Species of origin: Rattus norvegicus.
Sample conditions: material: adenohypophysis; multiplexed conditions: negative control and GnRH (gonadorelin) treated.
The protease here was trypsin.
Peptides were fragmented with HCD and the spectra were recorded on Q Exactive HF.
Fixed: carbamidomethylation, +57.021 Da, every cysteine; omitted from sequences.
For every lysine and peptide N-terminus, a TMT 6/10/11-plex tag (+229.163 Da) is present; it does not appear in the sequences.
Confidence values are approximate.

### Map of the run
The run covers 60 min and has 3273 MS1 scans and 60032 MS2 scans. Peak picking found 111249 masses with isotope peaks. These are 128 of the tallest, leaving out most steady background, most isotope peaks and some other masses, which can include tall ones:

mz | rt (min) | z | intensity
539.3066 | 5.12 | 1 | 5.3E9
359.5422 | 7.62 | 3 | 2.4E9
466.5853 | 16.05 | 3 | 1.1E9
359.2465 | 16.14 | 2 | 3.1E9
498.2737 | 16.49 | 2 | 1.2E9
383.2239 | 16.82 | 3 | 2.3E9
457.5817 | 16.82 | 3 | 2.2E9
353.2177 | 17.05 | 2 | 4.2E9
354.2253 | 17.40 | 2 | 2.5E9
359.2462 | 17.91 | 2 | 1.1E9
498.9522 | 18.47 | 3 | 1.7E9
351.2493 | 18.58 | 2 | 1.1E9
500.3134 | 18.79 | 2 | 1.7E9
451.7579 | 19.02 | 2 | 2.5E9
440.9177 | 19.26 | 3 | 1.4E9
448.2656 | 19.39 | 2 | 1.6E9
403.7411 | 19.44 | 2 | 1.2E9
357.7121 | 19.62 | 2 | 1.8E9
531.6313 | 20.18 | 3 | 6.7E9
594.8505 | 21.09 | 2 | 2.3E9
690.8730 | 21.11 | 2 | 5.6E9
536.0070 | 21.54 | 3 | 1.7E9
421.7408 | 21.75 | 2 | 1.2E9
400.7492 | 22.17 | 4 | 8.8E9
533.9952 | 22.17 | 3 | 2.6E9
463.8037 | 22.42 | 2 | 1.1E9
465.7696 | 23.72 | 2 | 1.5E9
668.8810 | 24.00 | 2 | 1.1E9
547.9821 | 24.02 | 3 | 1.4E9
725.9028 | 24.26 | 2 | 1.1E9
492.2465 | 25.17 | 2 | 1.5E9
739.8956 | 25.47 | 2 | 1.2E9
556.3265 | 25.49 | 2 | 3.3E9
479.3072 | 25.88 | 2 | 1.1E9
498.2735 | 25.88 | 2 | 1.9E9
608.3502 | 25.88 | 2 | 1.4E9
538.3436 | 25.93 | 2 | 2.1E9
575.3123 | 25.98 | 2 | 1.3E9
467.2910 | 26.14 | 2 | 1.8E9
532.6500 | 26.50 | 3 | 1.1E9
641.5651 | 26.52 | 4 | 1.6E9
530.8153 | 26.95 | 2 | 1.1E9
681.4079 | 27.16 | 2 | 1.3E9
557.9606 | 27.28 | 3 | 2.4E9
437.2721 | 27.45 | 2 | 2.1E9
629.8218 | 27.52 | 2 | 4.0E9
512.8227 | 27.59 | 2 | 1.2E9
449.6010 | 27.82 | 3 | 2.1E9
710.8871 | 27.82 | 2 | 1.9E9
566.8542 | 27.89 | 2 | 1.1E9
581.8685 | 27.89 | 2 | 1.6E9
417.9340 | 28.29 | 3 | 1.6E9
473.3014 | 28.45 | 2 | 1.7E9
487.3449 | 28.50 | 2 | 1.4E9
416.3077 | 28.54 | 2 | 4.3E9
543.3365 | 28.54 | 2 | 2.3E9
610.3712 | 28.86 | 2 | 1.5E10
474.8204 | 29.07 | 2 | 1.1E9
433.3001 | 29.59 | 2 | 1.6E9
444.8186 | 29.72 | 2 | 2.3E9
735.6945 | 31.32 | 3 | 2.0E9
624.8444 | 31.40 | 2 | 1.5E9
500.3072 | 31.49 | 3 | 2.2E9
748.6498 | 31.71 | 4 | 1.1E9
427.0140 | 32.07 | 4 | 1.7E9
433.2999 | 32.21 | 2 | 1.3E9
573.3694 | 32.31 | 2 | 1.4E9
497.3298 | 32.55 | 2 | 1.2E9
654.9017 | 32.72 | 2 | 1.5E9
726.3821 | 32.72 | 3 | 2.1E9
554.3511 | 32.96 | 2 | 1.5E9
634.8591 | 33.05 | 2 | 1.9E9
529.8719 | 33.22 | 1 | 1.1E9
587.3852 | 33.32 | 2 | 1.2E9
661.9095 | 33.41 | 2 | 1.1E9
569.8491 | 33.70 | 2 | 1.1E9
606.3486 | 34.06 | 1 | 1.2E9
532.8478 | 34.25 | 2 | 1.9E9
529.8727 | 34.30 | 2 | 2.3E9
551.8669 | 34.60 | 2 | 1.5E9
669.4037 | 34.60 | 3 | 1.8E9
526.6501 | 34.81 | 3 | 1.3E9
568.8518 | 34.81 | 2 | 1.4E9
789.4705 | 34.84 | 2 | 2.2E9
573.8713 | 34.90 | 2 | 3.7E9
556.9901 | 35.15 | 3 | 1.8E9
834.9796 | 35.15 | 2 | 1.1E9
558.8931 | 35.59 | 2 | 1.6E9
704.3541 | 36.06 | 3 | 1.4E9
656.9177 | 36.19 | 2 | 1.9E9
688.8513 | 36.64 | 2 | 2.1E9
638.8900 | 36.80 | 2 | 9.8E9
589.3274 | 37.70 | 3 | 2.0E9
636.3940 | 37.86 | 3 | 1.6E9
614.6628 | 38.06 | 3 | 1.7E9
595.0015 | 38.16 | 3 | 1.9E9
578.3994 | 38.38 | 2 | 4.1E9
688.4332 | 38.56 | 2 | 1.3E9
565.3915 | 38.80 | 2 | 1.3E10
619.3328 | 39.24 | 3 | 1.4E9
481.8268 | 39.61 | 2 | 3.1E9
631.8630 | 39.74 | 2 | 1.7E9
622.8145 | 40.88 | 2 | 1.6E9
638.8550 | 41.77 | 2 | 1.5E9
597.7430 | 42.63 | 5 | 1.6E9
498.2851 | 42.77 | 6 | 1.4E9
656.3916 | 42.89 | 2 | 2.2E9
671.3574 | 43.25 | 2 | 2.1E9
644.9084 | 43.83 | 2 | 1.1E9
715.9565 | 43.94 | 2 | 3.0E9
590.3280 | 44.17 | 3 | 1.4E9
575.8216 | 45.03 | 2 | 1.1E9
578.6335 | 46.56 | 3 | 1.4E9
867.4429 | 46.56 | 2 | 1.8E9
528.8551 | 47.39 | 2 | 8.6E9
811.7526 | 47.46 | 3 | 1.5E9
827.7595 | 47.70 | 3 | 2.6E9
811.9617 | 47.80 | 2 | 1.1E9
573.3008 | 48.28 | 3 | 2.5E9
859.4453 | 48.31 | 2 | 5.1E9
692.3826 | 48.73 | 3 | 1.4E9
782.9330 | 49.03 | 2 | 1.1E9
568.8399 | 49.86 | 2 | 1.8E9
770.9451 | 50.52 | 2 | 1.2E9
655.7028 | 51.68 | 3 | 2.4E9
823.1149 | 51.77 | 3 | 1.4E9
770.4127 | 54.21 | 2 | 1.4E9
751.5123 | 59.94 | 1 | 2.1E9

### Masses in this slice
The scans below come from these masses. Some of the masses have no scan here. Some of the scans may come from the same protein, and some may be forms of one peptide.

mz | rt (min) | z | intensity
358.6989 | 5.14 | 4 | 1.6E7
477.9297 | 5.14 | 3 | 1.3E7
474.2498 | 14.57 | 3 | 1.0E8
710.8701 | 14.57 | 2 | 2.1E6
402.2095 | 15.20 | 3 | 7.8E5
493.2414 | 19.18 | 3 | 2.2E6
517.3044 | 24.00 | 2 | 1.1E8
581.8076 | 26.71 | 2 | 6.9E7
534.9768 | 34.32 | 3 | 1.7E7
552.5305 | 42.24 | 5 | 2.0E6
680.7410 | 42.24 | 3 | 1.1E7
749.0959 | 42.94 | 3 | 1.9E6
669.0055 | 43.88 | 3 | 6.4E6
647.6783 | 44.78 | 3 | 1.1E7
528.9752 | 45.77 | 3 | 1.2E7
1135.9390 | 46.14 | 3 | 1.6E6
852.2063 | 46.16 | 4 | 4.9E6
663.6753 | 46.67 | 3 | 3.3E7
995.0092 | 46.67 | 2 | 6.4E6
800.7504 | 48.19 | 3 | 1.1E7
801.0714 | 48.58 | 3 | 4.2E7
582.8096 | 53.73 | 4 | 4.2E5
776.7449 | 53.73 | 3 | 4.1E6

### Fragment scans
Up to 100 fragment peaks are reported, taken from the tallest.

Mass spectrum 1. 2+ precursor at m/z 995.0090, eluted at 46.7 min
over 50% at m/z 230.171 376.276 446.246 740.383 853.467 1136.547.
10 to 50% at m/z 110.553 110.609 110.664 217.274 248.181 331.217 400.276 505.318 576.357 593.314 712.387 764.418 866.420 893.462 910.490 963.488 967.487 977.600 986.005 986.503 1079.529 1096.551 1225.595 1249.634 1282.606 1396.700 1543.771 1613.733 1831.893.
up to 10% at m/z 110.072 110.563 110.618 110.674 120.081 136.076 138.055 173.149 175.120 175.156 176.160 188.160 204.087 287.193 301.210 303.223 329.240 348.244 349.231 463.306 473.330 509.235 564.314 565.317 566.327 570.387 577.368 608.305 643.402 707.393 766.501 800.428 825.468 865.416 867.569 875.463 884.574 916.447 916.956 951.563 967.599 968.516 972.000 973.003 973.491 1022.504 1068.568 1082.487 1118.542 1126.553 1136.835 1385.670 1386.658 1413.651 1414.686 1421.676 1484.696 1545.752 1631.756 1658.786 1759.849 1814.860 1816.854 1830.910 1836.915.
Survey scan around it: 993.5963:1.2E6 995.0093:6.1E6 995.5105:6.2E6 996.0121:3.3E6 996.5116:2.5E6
Candidates, best first:
1) TDFFIGGEEGMAEK (very high, 99%)
Ion assignments:
m/z 376.276: y1+
m/z 505.318: y2+
m/z 576.357: y3+
m/z 707.393: y4+
m/z 764.418: y5+
m/z 893.462: y6+
m/z 1022.504: y7+
m/z 1079.529: y8+
m/z 1136.547: y9+
m/z 1249.634: y10+
m/z 1396.700: y11+
m/z 1543.771: y12+
m/z 1658.786: y13+
m/z 331.217: b1+
m/z 446.246: b2+
m/z 593.314: b3+
m/z 740.383: b4+
m/z 853.467: b5+
m/z 910.490: b6+
m/z 1096.551: b8+
m/z 1225.595: b9+
m/z 1282.606: b10+
m/z 1413.651: b11+
m/z 1484.696: b12+
m/z 1613.733: b13+
m/z 1118.542: y9-H2O+
m/z 303.223: a1+
m/z 565.317: a3+
m/z 712.387: a4+
m/z 825.468: a5+
m/z 1385.670: a11+
m/z 986.005: prec-H2O++
m/z 986.503: prec-NH3++
m/z 120.081: imm. F
m/z 230.171: whole tag

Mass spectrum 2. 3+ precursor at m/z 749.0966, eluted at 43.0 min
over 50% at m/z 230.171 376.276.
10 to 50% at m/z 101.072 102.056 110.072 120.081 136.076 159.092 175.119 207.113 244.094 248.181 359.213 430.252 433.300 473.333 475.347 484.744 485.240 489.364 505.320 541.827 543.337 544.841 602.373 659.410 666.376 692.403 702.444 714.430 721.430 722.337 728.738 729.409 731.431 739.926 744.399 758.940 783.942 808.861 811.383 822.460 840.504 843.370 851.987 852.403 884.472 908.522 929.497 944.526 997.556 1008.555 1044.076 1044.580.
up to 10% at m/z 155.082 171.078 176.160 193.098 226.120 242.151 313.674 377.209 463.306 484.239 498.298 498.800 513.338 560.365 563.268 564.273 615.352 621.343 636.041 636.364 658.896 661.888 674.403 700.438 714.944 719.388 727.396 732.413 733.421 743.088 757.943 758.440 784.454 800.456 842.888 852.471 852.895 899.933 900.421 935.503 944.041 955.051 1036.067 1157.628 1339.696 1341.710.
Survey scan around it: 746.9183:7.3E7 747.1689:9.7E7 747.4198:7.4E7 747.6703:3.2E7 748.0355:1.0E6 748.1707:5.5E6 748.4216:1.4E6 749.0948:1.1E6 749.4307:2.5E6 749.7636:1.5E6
Candidates, best first:
1) EAIWAEVEKEPEK (very high, 99%)
Ion assignments:
m/z 376.276: y1+
m/z 505.320: y2+
m/z 602.373: y3+
m/z 544.841: y5++
m/z 658.896: y7++
m/z 758.940: y9++
m/z 851.987: y10++
m/z 908.522: y11++
m/z 944.041: y12++
m/z 359.213: b1+
m/z 430.252: b2+
m/z 543.337: b3+
m/z 729.409: b4+
m/z 800.456: b5+
m/z 929.497: b6+
m/z 757.943: b9++
m/z 822.460: b10++
m/z 935.503: b12++
m/z 743.088: prec-H2O+++
m/z 102.056: imm. E
m/z 159.092: imm. W
m/z 230.171: whole tag
m/z 758.440: b9++ iso1

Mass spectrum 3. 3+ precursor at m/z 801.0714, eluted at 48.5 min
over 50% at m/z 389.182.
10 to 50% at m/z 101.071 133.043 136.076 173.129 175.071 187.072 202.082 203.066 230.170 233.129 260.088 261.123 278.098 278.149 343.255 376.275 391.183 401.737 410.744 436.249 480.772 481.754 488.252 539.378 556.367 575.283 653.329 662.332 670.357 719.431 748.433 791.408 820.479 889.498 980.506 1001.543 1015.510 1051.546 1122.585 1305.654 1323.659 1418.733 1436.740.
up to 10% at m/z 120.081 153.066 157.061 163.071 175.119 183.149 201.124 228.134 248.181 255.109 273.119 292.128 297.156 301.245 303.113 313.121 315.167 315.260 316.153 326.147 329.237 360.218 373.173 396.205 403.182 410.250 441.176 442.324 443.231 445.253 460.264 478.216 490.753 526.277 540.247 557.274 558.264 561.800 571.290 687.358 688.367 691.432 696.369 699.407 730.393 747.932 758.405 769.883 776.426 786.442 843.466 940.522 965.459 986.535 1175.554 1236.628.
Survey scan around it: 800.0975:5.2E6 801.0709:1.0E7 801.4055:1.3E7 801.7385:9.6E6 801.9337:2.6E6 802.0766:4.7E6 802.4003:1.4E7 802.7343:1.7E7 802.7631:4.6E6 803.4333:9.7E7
Candidates, best first: no reliable match

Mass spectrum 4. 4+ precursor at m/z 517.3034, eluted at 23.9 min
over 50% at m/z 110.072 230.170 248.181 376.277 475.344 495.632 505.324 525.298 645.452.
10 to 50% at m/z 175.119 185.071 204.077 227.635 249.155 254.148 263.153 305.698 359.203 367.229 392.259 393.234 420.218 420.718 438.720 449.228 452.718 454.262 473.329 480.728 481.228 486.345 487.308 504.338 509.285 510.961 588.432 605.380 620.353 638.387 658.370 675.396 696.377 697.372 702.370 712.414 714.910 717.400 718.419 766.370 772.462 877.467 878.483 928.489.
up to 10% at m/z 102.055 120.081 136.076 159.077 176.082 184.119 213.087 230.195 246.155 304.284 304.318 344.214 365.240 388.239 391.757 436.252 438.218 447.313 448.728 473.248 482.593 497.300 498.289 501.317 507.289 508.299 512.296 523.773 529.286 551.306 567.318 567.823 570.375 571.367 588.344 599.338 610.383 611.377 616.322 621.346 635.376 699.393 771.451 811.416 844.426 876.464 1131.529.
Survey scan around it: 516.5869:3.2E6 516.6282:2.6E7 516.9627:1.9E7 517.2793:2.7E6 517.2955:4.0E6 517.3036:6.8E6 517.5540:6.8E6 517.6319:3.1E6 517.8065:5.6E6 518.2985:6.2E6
Candidates, best first: no peptide assigned

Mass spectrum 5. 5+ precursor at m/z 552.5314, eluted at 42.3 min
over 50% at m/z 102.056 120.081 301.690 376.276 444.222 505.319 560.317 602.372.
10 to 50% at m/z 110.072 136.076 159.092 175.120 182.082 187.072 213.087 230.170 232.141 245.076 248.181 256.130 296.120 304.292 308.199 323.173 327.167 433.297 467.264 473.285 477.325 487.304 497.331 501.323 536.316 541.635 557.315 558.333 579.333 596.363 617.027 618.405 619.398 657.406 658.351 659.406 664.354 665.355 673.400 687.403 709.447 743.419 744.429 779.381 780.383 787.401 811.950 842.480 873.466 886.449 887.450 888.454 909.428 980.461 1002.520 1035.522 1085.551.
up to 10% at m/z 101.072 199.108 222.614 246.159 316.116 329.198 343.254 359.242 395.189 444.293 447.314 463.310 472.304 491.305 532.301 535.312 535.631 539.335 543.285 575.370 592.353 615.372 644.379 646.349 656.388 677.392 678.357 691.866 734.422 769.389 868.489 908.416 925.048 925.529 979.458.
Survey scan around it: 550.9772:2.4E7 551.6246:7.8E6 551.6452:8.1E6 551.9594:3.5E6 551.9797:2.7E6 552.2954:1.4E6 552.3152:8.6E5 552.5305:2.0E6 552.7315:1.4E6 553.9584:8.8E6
Candidates, best first:
1) NKLEESQPTHLIPPLPEK as its M+1 isotope (very high, 99%)
Ion assignments:
m/z 376.276: y1+
m/z 505.319: y2+
m/z 602.372: y3+
m/z 301.690: y3++
m/z 472.304: b4++
m/z 743.419: b9++
m/z 811.950: b10++
m/z 541.635: b10+++
m/z 868.489: b11++
m/z 579.333: b11+++
m/z 617.027: b12+++
m/z 487.304: y2-H2O+
m/z 734.422: b9-H2O++
m/z 308.199: int IPP
m/z 327.167: int QPT
m/z 101.072: imm. Q
m/z 102.056: imm. E
m/z 110.072: imm. H
m/z 230.170: whole tag

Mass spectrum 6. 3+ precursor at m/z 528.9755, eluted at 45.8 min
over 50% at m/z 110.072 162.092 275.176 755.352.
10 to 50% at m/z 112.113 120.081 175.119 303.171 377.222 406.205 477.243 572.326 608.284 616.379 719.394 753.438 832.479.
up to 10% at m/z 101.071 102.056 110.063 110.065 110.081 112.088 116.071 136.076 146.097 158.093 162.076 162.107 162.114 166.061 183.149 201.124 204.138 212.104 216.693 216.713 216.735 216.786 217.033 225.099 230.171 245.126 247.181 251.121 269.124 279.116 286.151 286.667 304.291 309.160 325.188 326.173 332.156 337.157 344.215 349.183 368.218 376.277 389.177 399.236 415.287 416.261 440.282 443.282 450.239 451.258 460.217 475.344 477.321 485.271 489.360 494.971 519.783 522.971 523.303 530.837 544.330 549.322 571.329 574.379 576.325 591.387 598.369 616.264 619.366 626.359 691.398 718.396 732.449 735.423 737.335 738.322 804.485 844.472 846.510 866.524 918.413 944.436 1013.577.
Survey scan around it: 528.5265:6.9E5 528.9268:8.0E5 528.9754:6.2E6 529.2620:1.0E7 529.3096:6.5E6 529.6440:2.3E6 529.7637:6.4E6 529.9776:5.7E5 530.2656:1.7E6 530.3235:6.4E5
Candidates, best first:
1) NVEFIHSLLQR (very high, 99%)
Ion assignments:
m/z 175.119: y1+
m/z 416.261: y3+
m/z 616.379: y5+
m/z 753.438: y6+
m/z 377.222: y6++
m/z 866.524: y7+
m/z 344.215: b1+
m/z 443.282: b2+
m/z 572.326: b3+
m/z 719.394: b4+
m/z 832.479: b5+
m/z 485.271: b6++
m/z 158.093: y1-NH3+
m/z 286.151: y2-NH3+
m/z 399.236: y3-NH3+
m/z 598.369: y5-H2O+
m/z 735.423: y6-H2O+
m/z 368.218: y6-H2O++
m/z 519.783: b7-H2O++
m/z 576.325: b8-H2O++
m/z 415.287: a2+
m/z 544.330: a3+
m/z 691.398: a4+
m/z 804.485: a5+
m/z 522.971: prec-H2O+++
m/z 523.303: prec-NH3+++
m/z 101.071: imm. Q
m/z 102.056: imm. E
m/z 110.072: imm. H
m/z 112.088: imm. R-NH3
m/z 120.081: imm. F
m/z 230.171: whole tag

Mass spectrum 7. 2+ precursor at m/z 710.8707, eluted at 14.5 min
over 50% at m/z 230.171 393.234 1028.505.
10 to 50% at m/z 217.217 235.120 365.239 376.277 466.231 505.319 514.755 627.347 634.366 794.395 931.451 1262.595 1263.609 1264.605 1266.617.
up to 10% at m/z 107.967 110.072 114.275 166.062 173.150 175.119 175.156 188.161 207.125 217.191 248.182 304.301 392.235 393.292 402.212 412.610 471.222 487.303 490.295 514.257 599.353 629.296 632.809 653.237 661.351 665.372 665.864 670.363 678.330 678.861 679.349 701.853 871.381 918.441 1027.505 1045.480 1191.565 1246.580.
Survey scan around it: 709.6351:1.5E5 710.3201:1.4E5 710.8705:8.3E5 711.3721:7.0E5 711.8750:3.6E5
Candidates, best first:
1) YPHCEEK (very high, 99%)
Ion assignments:
m/z 376.277: y1+
m/z 505.319: y2+
m/z 634.366: y3+
m/z 794.395: y4+
m/z 931.451: y5+
m/z 466.231: y5++
m/z 1028.505: y6+
m/z 514.755: y6++
m/z 393.234: b1+
m/z 490.295: b2+
m/z 627.347: b3+
m/z 1045.480: b6+
m/z 487.303: y2-H2O+
m/z 365.239: a1+
m/z 599.353: a3+
m/z 207.125: int PH-CO
m/z 235.120: int PH
m/z 653.237: int PHCEE
m/z 110.072: imm. H
m/z 230.171: whole tag

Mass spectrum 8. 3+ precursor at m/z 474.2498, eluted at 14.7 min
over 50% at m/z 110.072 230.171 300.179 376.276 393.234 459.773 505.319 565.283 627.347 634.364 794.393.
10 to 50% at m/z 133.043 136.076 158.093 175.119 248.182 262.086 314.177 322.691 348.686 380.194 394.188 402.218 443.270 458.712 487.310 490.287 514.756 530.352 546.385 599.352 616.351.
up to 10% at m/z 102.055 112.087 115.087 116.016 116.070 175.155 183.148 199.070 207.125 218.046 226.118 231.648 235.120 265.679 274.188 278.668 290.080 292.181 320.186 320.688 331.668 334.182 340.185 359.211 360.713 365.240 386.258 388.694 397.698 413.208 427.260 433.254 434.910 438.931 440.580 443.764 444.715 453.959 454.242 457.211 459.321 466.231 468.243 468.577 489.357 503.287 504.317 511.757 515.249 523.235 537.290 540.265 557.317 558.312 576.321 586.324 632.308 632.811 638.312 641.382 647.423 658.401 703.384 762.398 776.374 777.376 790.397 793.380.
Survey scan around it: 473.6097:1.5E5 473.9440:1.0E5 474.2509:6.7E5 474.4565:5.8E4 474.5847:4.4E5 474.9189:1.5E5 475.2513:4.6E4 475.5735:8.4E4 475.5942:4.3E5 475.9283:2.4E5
The same neutral mass as scan 7, in a different charge state and at about the same time. Shared peaks include scan 7's b2+, b3+, y1+, y2+, y3+, y4+, y5++ and y6++.
Candidates, best first:
1) YPHCEEK (very high, 99%)
Ion assignments:
m/z 376.276: y1+
m/z 505.319: y2+
m/z 634.364: y3+
m/z 794.393: y4+
m/z 397.698: y4++
m/z 466.231: y5++
m/z 514.756: y6++
m/z 393.234: b1+
m/z 490.287: b2+
m/z 627.347: b3+
m/z 314.177: b3++
m/z 394.188: b4++
m/z 458.712: b5++
m/z 523.235: b6++
m/z 487.310: y2-H2O+
m/z 616.351: y3-H2O+
m/z 388.694: y4-H2O++
m/z 365.240: a1+
m/z 599.352: a3+
m/z 468.243: prec-H2O+++
m/z 468.577: prec-NH3+++
m/z 207.125: int PH-CO
m/z 235.120: int PH
m/z 262.086: int CE-CO
m/z 290.080: int CE
m/z 102.055: imm. E
m/z 110.072: imm. H
m/z 133.043: imm. C(cam)
m/z 136.076: imm. Y
m/z 230.171: whole tag

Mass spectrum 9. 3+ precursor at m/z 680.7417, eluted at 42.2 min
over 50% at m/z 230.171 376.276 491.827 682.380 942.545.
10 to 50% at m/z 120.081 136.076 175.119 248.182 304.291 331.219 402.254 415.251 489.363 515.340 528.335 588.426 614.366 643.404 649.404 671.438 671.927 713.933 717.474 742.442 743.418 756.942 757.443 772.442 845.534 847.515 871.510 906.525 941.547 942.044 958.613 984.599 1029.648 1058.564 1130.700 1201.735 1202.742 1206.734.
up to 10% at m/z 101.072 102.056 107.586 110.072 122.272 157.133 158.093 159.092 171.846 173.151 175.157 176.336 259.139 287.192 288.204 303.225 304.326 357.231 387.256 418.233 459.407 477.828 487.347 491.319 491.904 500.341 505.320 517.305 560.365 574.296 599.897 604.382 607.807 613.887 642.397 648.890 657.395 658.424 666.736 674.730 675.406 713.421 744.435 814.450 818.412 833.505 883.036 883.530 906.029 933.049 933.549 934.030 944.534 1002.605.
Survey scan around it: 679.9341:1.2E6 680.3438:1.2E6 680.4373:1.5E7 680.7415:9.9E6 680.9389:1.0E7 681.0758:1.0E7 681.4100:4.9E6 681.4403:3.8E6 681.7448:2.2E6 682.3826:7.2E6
Candidates, best first:
1) GQLPKPFAEGPLATR (very high, 99%)
Ion assignments:
m/z 175.119: y1+
m/z 614.366: y6+
m/z 743.418: y7+
m/z 814.450: y8+
m/z 1058.564: y10+
m/z 756.942: y12++
m/z 287.192: b1+
m/z 415.251: b2+
m/z 528.335: b3+
m/z 491.827: b5++
m/z 613.887: b7++
m/z 649.404: b8++
m/z 713.933: b9++
m/z 742.442: b10++
m/z 847.515: b12++
m/z 883.036: b13++
m/z 933.549: b14++
m/z 158.093: y1-NH3+
m/z 259.139: y2-NH3+
m/z 387.256: a2+
m/z 500.341: a3+
m/z 674.730: prec-H2O+++
m/z 101.072: imm. Q
m/z 102.056: imm. E
m/z 120.081: imm. F
m/z 230.171: whole tag
m/z 757.443: y12++ iso1
m/z 883.530: b13++ iso1

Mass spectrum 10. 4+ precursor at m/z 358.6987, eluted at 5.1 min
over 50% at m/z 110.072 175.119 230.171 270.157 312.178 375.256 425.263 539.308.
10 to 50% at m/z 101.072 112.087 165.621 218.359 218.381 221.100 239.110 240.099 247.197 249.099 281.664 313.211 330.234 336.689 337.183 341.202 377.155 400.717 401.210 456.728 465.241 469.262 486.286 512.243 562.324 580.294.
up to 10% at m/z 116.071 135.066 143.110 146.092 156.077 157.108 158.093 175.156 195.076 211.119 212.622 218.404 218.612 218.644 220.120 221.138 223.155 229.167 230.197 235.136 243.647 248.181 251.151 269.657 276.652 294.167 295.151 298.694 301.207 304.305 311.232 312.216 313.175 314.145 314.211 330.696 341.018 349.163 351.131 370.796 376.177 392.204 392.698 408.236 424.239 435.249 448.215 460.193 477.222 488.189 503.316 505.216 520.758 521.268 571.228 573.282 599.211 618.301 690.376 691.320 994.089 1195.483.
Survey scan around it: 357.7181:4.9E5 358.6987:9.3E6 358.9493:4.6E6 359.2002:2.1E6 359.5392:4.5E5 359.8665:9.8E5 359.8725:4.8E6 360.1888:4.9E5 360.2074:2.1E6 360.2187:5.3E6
Candidates, best first:
1) QQQQQHLHR (high, 90%)
Ion assignments:
m/z 175.119: y1+
m/z 312.178: y2+
m/z 425.263: y3+
m/z 562.324: y4+
m/z 281.664: y4++
m/z 690.376: y5+
m/z 486.286: b2+
m/z 157.108: y1-H2O+
m/z 158.093: y1-NH3+
m/z 294.167: y2-H2O+
m/z 295.151: y2-NH3+
m/z 408.236: y3-NH3+
m/z 337.183: y5-NH3++
m/z 401.210: y6-NH3++
m/z 465.241: y7-NH3++
m/z 469.262: b2-NH3+
m/z 330.234: a1+
m/z 101.072: imm. Q
m/z 110.072: imm. H
m/z 112.087: imm. R-NH3
m/z 230.171: whole tag

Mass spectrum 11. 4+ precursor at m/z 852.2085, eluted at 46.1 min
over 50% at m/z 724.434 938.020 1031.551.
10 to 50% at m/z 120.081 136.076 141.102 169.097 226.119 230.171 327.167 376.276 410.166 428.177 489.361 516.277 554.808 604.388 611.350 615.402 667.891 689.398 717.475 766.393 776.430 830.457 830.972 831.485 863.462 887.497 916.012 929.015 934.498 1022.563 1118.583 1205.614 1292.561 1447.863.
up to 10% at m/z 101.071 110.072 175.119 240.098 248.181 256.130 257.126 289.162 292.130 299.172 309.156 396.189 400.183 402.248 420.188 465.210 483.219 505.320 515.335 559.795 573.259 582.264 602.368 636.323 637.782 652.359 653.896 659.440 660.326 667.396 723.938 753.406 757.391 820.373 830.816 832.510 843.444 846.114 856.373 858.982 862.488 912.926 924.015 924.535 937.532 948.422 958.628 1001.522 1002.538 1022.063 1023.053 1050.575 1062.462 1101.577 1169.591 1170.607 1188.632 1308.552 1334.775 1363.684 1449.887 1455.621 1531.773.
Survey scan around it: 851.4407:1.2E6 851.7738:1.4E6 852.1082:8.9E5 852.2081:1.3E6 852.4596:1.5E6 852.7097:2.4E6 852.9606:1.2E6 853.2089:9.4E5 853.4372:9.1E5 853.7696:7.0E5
Candidates, best first:
1) SFGDKDLILPN(+0.98)GGTPAGTSSPASSSSLLNR (high, 95%)
Ion assignments:
m/z 175.119: y1+
m/z 289.162: y2+
m/z 402.248: y3+
m/z 515.335: y4+
m/z 602.368: y5+
m/z 689.398: y6+
m/z 776.430: y7+
m/z 863.462: y8+
m/z 934.498: y9+
m/z 1031.551: y10+
m/z 516.277: y10++
m/z 1118.583: y11+
m/z 559.795: y11++
m/z 1205.614: y12+
m/z 1363.684: y14+
m/z 1531.773: y16+
m/z 766.393: y16++
m/z 636.323: b4+
m/z 554.808: b6++
m/z 611.350: b7++
m/z 1334.775: b8+
m/z 667.891: b8++
m/z 1447.863: b9+
m/z 724.434: b9++
m/z 858.982: b12++
m/z 887.497: b13++
m/z 938.020: b14++
m/z 1022.063: b16++
m/z 1050.575: b17++
m/z 757.391: y16-H2O++
m/z 929.015: b14-H2O++
m/z 141.102: int PA-CO
m/z 169.097: int PA
m/z 226.119: int PAG
m/z 256.130: int GTP
m/z 327.167: int GTPA
m/z 428.177: int PN(+0.98)GGT
m/z 120.081: imm. F
m/z 230.171: whole tag
m/z 1022.563: b16++ iso1

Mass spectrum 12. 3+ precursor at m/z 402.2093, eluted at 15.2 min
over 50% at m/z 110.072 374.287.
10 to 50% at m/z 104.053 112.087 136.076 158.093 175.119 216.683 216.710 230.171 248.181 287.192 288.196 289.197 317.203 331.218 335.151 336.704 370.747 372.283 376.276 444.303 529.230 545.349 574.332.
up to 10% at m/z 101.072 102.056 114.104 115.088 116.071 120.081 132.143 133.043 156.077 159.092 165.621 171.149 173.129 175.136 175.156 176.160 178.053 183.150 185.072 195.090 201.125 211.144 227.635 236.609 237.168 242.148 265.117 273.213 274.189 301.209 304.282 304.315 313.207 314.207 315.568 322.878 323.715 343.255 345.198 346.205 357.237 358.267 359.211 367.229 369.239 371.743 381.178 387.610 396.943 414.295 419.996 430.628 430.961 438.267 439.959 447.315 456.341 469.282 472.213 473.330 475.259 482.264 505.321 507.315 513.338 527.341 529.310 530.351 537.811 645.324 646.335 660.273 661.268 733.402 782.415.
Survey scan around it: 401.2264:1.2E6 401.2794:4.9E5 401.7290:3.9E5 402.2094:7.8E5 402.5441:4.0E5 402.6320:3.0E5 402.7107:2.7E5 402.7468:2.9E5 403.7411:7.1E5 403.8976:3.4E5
Candidates, best first:
1) TLTMGHCR (very high, 99%)
Ion assignments:
m/z 175.119: y1+
m/z 335.151: y2+
m/z 472.213: y3+
m/z 236.609: y3++
m/z 529.230: y4+
m/z 265.117: y4++
m/z 660.273: y5+
m/z 331.218: b1+
m/z 444.303: b2+
m/z 545.349: b3+
m/z 158.093: y1-NH3+
m/z 527.341: b3-H2O+
m/z 104.053: imm. M
m/z 110.072: imm. H
m/z 112.087: imm. R-NH3
m/z 133.043: imm. C(cam)
m/z 230.171: whole tag

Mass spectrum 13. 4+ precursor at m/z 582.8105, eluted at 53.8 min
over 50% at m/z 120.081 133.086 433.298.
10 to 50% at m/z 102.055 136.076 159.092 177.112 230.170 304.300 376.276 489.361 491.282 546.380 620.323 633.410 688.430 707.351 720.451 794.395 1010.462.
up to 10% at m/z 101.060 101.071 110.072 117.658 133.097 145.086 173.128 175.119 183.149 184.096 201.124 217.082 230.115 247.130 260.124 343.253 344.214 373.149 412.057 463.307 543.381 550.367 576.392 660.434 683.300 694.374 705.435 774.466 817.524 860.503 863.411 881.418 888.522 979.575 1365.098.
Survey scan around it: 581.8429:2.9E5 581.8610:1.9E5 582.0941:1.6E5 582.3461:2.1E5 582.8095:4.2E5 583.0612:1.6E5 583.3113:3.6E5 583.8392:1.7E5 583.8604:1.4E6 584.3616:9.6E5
Candidates, best first:
1) NFESSSEWADLISSLGK (very high, 99%)
Ion assignments:
m/z 376.276: y1+
m/z 433.298: y2+
m/z 546.380: y3+
m/z 633.410: y4+
m/z 720.451: y5+
m/z 344.214: b1+
m/z 491.282: b2+
m/z 620.323: b3+
m/z 707.351: b4+
m/z 794.395: b5+
m/z 881.418: b6+
m/z 1010.462: b7+
m/z 863.411: b6-H2O+
m/z 173.128: int IS-CO
m/z 201.124: int IS
m/z 217.082: int ES
m/z 373.149: int WAD
m/z 102.055: imm. E
m/z 120.081: imm. F
m/z 159.092: imm. W
m/z 230.170: whole tag

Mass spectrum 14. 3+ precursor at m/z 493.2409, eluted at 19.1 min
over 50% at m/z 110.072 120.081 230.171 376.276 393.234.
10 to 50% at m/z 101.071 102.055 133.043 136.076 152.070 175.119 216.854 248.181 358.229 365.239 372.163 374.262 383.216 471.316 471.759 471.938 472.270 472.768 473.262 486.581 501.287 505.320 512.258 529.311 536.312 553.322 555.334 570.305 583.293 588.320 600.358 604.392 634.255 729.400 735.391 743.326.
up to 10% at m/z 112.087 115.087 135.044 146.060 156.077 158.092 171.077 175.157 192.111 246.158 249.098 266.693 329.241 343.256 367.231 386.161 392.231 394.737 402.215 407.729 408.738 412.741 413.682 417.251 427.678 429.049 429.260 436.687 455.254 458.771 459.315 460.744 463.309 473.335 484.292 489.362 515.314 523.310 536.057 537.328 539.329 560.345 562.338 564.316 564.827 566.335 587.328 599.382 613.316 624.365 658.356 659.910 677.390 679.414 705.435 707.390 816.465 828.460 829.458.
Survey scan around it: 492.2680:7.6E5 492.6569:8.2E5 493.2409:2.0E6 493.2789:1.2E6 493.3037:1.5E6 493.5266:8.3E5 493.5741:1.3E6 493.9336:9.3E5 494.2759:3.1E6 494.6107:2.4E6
Candidates, best first:
1) DGVSFCAEHAR (very high, 99%)
Ion assignments:
m/z 175.119: y1+
m/z 246.158: y2+
m/z 383.216: y3+
m/z 192.111: y3++
m/z 512.258: y4+
m/z 583.293: y5+
m/z 743.326: y6+
m/z 372.163: y6++
m/z 402.215: b2+
m/z 501.287: b3+
m/z 588.320: b4+
m/z 735.391: b5+
m/z 158.092: y1-NH3+
m/z 570.305: b4-H2O+
m/z 707.390: a5+
m/z 102.055: imm. E
m/z 110.072: imm. H
m/z 112.087: imm. R-NH3
m/z 120.081: imm. F
m/z 133.043: imm. C(cam)
m/z 230.171: whole tag

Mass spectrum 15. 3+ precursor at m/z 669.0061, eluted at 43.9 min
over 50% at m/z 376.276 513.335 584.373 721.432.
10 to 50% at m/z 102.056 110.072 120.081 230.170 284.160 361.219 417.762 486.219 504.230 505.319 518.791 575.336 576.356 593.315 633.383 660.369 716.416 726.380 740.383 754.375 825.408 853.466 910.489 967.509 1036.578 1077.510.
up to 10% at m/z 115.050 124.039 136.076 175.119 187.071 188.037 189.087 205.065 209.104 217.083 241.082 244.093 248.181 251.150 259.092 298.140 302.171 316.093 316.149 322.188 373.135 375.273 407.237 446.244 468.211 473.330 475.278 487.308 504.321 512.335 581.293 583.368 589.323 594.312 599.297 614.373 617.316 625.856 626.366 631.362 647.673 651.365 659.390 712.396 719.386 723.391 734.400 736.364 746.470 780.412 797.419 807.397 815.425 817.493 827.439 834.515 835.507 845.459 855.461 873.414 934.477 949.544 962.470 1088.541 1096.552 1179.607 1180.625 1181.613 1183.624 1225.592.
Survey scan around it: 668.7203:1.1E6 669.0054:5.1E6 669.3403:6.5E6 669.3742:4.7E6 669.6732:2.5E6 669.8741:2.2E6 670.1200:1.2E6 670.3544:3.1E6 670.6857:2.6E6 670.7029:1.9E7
Relative to scan 1, this peptide measures about 15.99 Da heavier. Shared peaks include scan 1's b4+, b5+, b6+, b8+, b9+, y1+, y2+ and y3+. Shifted by that mass: scan 1's y4+ to 723.391, y5+ to 780.412.
Candidates, best first:
1) TDFFIGGEEGM(+15.99)AEK (very high, 99%)
Ion assignments:
m/z 376.276: y1+
m/z 505.319: y2+
m/z 576.356: y3+
m/z 723.391: y4+
m/z 780.412: y5+
m/z 446.244: b2+
m/z 593.315: b3+
m/z 740.383: b4+
m/z 853.466: b5+
m/z 910.489: b6+
m/z 967.509: b7+
m/z 1096.552: b8+
m/z 1225.592: b9+
m/z 487.308: y2-H2O+
m/z 659.390: y4-CH4SO+
m/z 716.416: y5-CH4SO+
m/z 845.459: y6-CH4SO+
m/z 1077.510: y8-H2O+
m/z 1088.541: y9-CH4SO+
m/z 647.673: prec-CH4SO+++
m/z 244.093: int GGE
m/z 373.135: int GGEE
m/z 102.056: imm. E
m/z 120.081: imm. F
m/z 230.170: whole tag

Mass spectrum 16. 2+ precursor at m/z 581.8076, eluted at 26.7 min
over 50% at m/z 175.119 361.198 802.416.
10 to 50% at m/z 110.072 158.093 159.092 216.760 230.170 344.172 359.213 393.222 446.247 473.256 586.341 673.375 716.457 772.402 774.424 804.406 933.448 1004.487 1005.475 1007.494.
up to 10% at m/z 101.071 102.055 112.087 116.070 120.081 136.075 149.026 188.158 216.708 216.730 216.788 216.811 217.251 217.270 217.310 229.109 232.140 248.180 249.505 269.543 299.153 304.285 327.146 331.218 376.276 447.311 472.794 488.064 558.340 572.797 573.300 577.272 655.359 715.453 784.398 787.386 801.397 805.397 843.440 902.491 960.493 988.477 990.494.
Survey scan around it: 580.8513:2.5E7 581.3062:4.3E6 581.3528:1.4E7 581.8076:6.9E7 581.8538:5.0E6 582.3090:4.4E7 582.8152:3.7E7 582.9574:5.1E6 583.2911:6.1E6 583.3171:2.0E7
Candidates, best first:
1) ENISEWR (very high, 98%)
Ion assignments:
m/z 175.119: y1+
m/z 361.198: y2+
m/z 577.272: y4+
m/z 804.406: y6+
m/z 359.213: b1+
m/z 473.256: b2+
m/z 586.341: b3+
m/z 673.375: b4+
m/z 802.416: b5+
m/z 158.093: y1-NH3+
m/z 344.172: y2-NH3+
m/z 655.359: b4-H2O+
m/z 784.398: b5-H2O+
m/z 331.218: a1+
m/z 558.340: a3+
m/z 774.424: a5+
m/z 572.797: prec-H2O++
m/z 102.055: imm. E
m/z 112.087: imm. R-NH3
m/z 159.092: imm. W
m/z 230.170: whole tag
m/z 573.300: prec-H2O++ iso1

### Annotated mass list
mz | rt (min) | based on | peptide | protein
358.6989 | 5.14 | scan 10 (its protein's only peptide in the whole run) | QQQQQHLHR | Fam120c (rests on one peptide)
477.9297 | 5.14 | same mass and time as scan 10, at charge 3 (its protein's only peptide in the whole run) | QQQQQHLHR | Fam120c (rests on one peptide)
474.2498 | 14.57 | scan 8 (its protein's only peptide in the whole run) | YPHCEEK | Cxcl14 (rests on one peptide)
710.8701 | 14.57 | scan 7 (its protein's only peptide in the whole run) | YPHCEEK | Cxcl14 (rests on one peptide)
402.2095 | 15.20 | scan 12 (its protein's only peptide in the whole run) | TLTMGHCR | Zfp276 (rests on one peptide)
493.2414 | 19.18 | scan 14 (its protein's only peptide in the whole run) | DGVSFCAEHAR | Kansl2 (rests on one peptide)
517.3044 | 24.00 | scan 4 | unlabelled | -
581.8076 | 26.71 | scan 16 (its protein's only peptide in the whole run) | ENISEWR | Prps1 (rests on one peptide)
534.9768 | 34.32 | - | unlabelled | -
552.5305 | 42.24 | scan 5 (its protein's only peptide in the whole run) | NKLEESQPTHLIPPLPEK as its M+1 isotope | Snx30 (rests on one peptide)
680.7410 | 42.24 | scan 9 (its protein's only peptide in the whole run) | GQLPKPFAEGPLATR | Alg9 (rests on one peptide)
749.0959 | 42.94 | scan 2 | EAIWAEVEKEPEK | Dop1b
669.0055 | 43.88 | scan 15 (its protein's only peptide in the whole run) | TDFFIGGEEGM(+15.99)AEK | Nudc (rests on one peptide)
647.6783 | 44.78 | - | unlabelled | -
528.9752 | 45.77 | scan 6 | NVEFIHSLLQR | Dop1b
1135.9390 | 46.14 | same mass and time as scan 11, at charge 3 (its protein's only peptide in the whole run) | SFGDKDLILPN(+0.98)GGTPAGTSSPASSSSLLNR | Snx30 (rests on one peptide)
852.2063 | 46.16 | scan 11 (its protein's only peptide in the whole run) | SFGDKDLILPN(+0.98)GGTPAGTSSPASSSSLLNR | Snx30 (rests on one peptide)
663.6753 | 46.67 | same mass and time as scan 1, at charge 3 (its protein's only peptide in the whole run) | TDFFIGGEEGMAEK | Nudc (rests on one peptide)
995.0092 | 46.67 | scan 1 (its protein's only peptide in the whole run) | TDFFIGGEEGMAEK | Nudc (rests on one peptide)
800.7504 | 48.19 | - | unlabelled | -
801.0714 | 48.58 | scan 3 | unlabelled | -
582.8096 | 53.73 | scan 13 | NFESSSEWADLISSLGK | Dop1b
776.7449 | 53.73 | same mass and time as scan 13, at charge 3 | NFESSSEWADLISSLGK | Dop1b

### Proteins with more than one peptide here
- Scans 2, 6 and 13: 3 peptides of DOP1 leucine zipper like protein B (Dop1b, A0ABK0LFK5). These scans cover residues 27-43, 1062-1074 and 1367-1377 of its 2306 residues.
- Scans 5 and 11: 2 peptides of Sorting nexin-30 (Snx30, A0A0G2JUF2). These scans cover residues 48-77 and 141-158 of its 470 residues.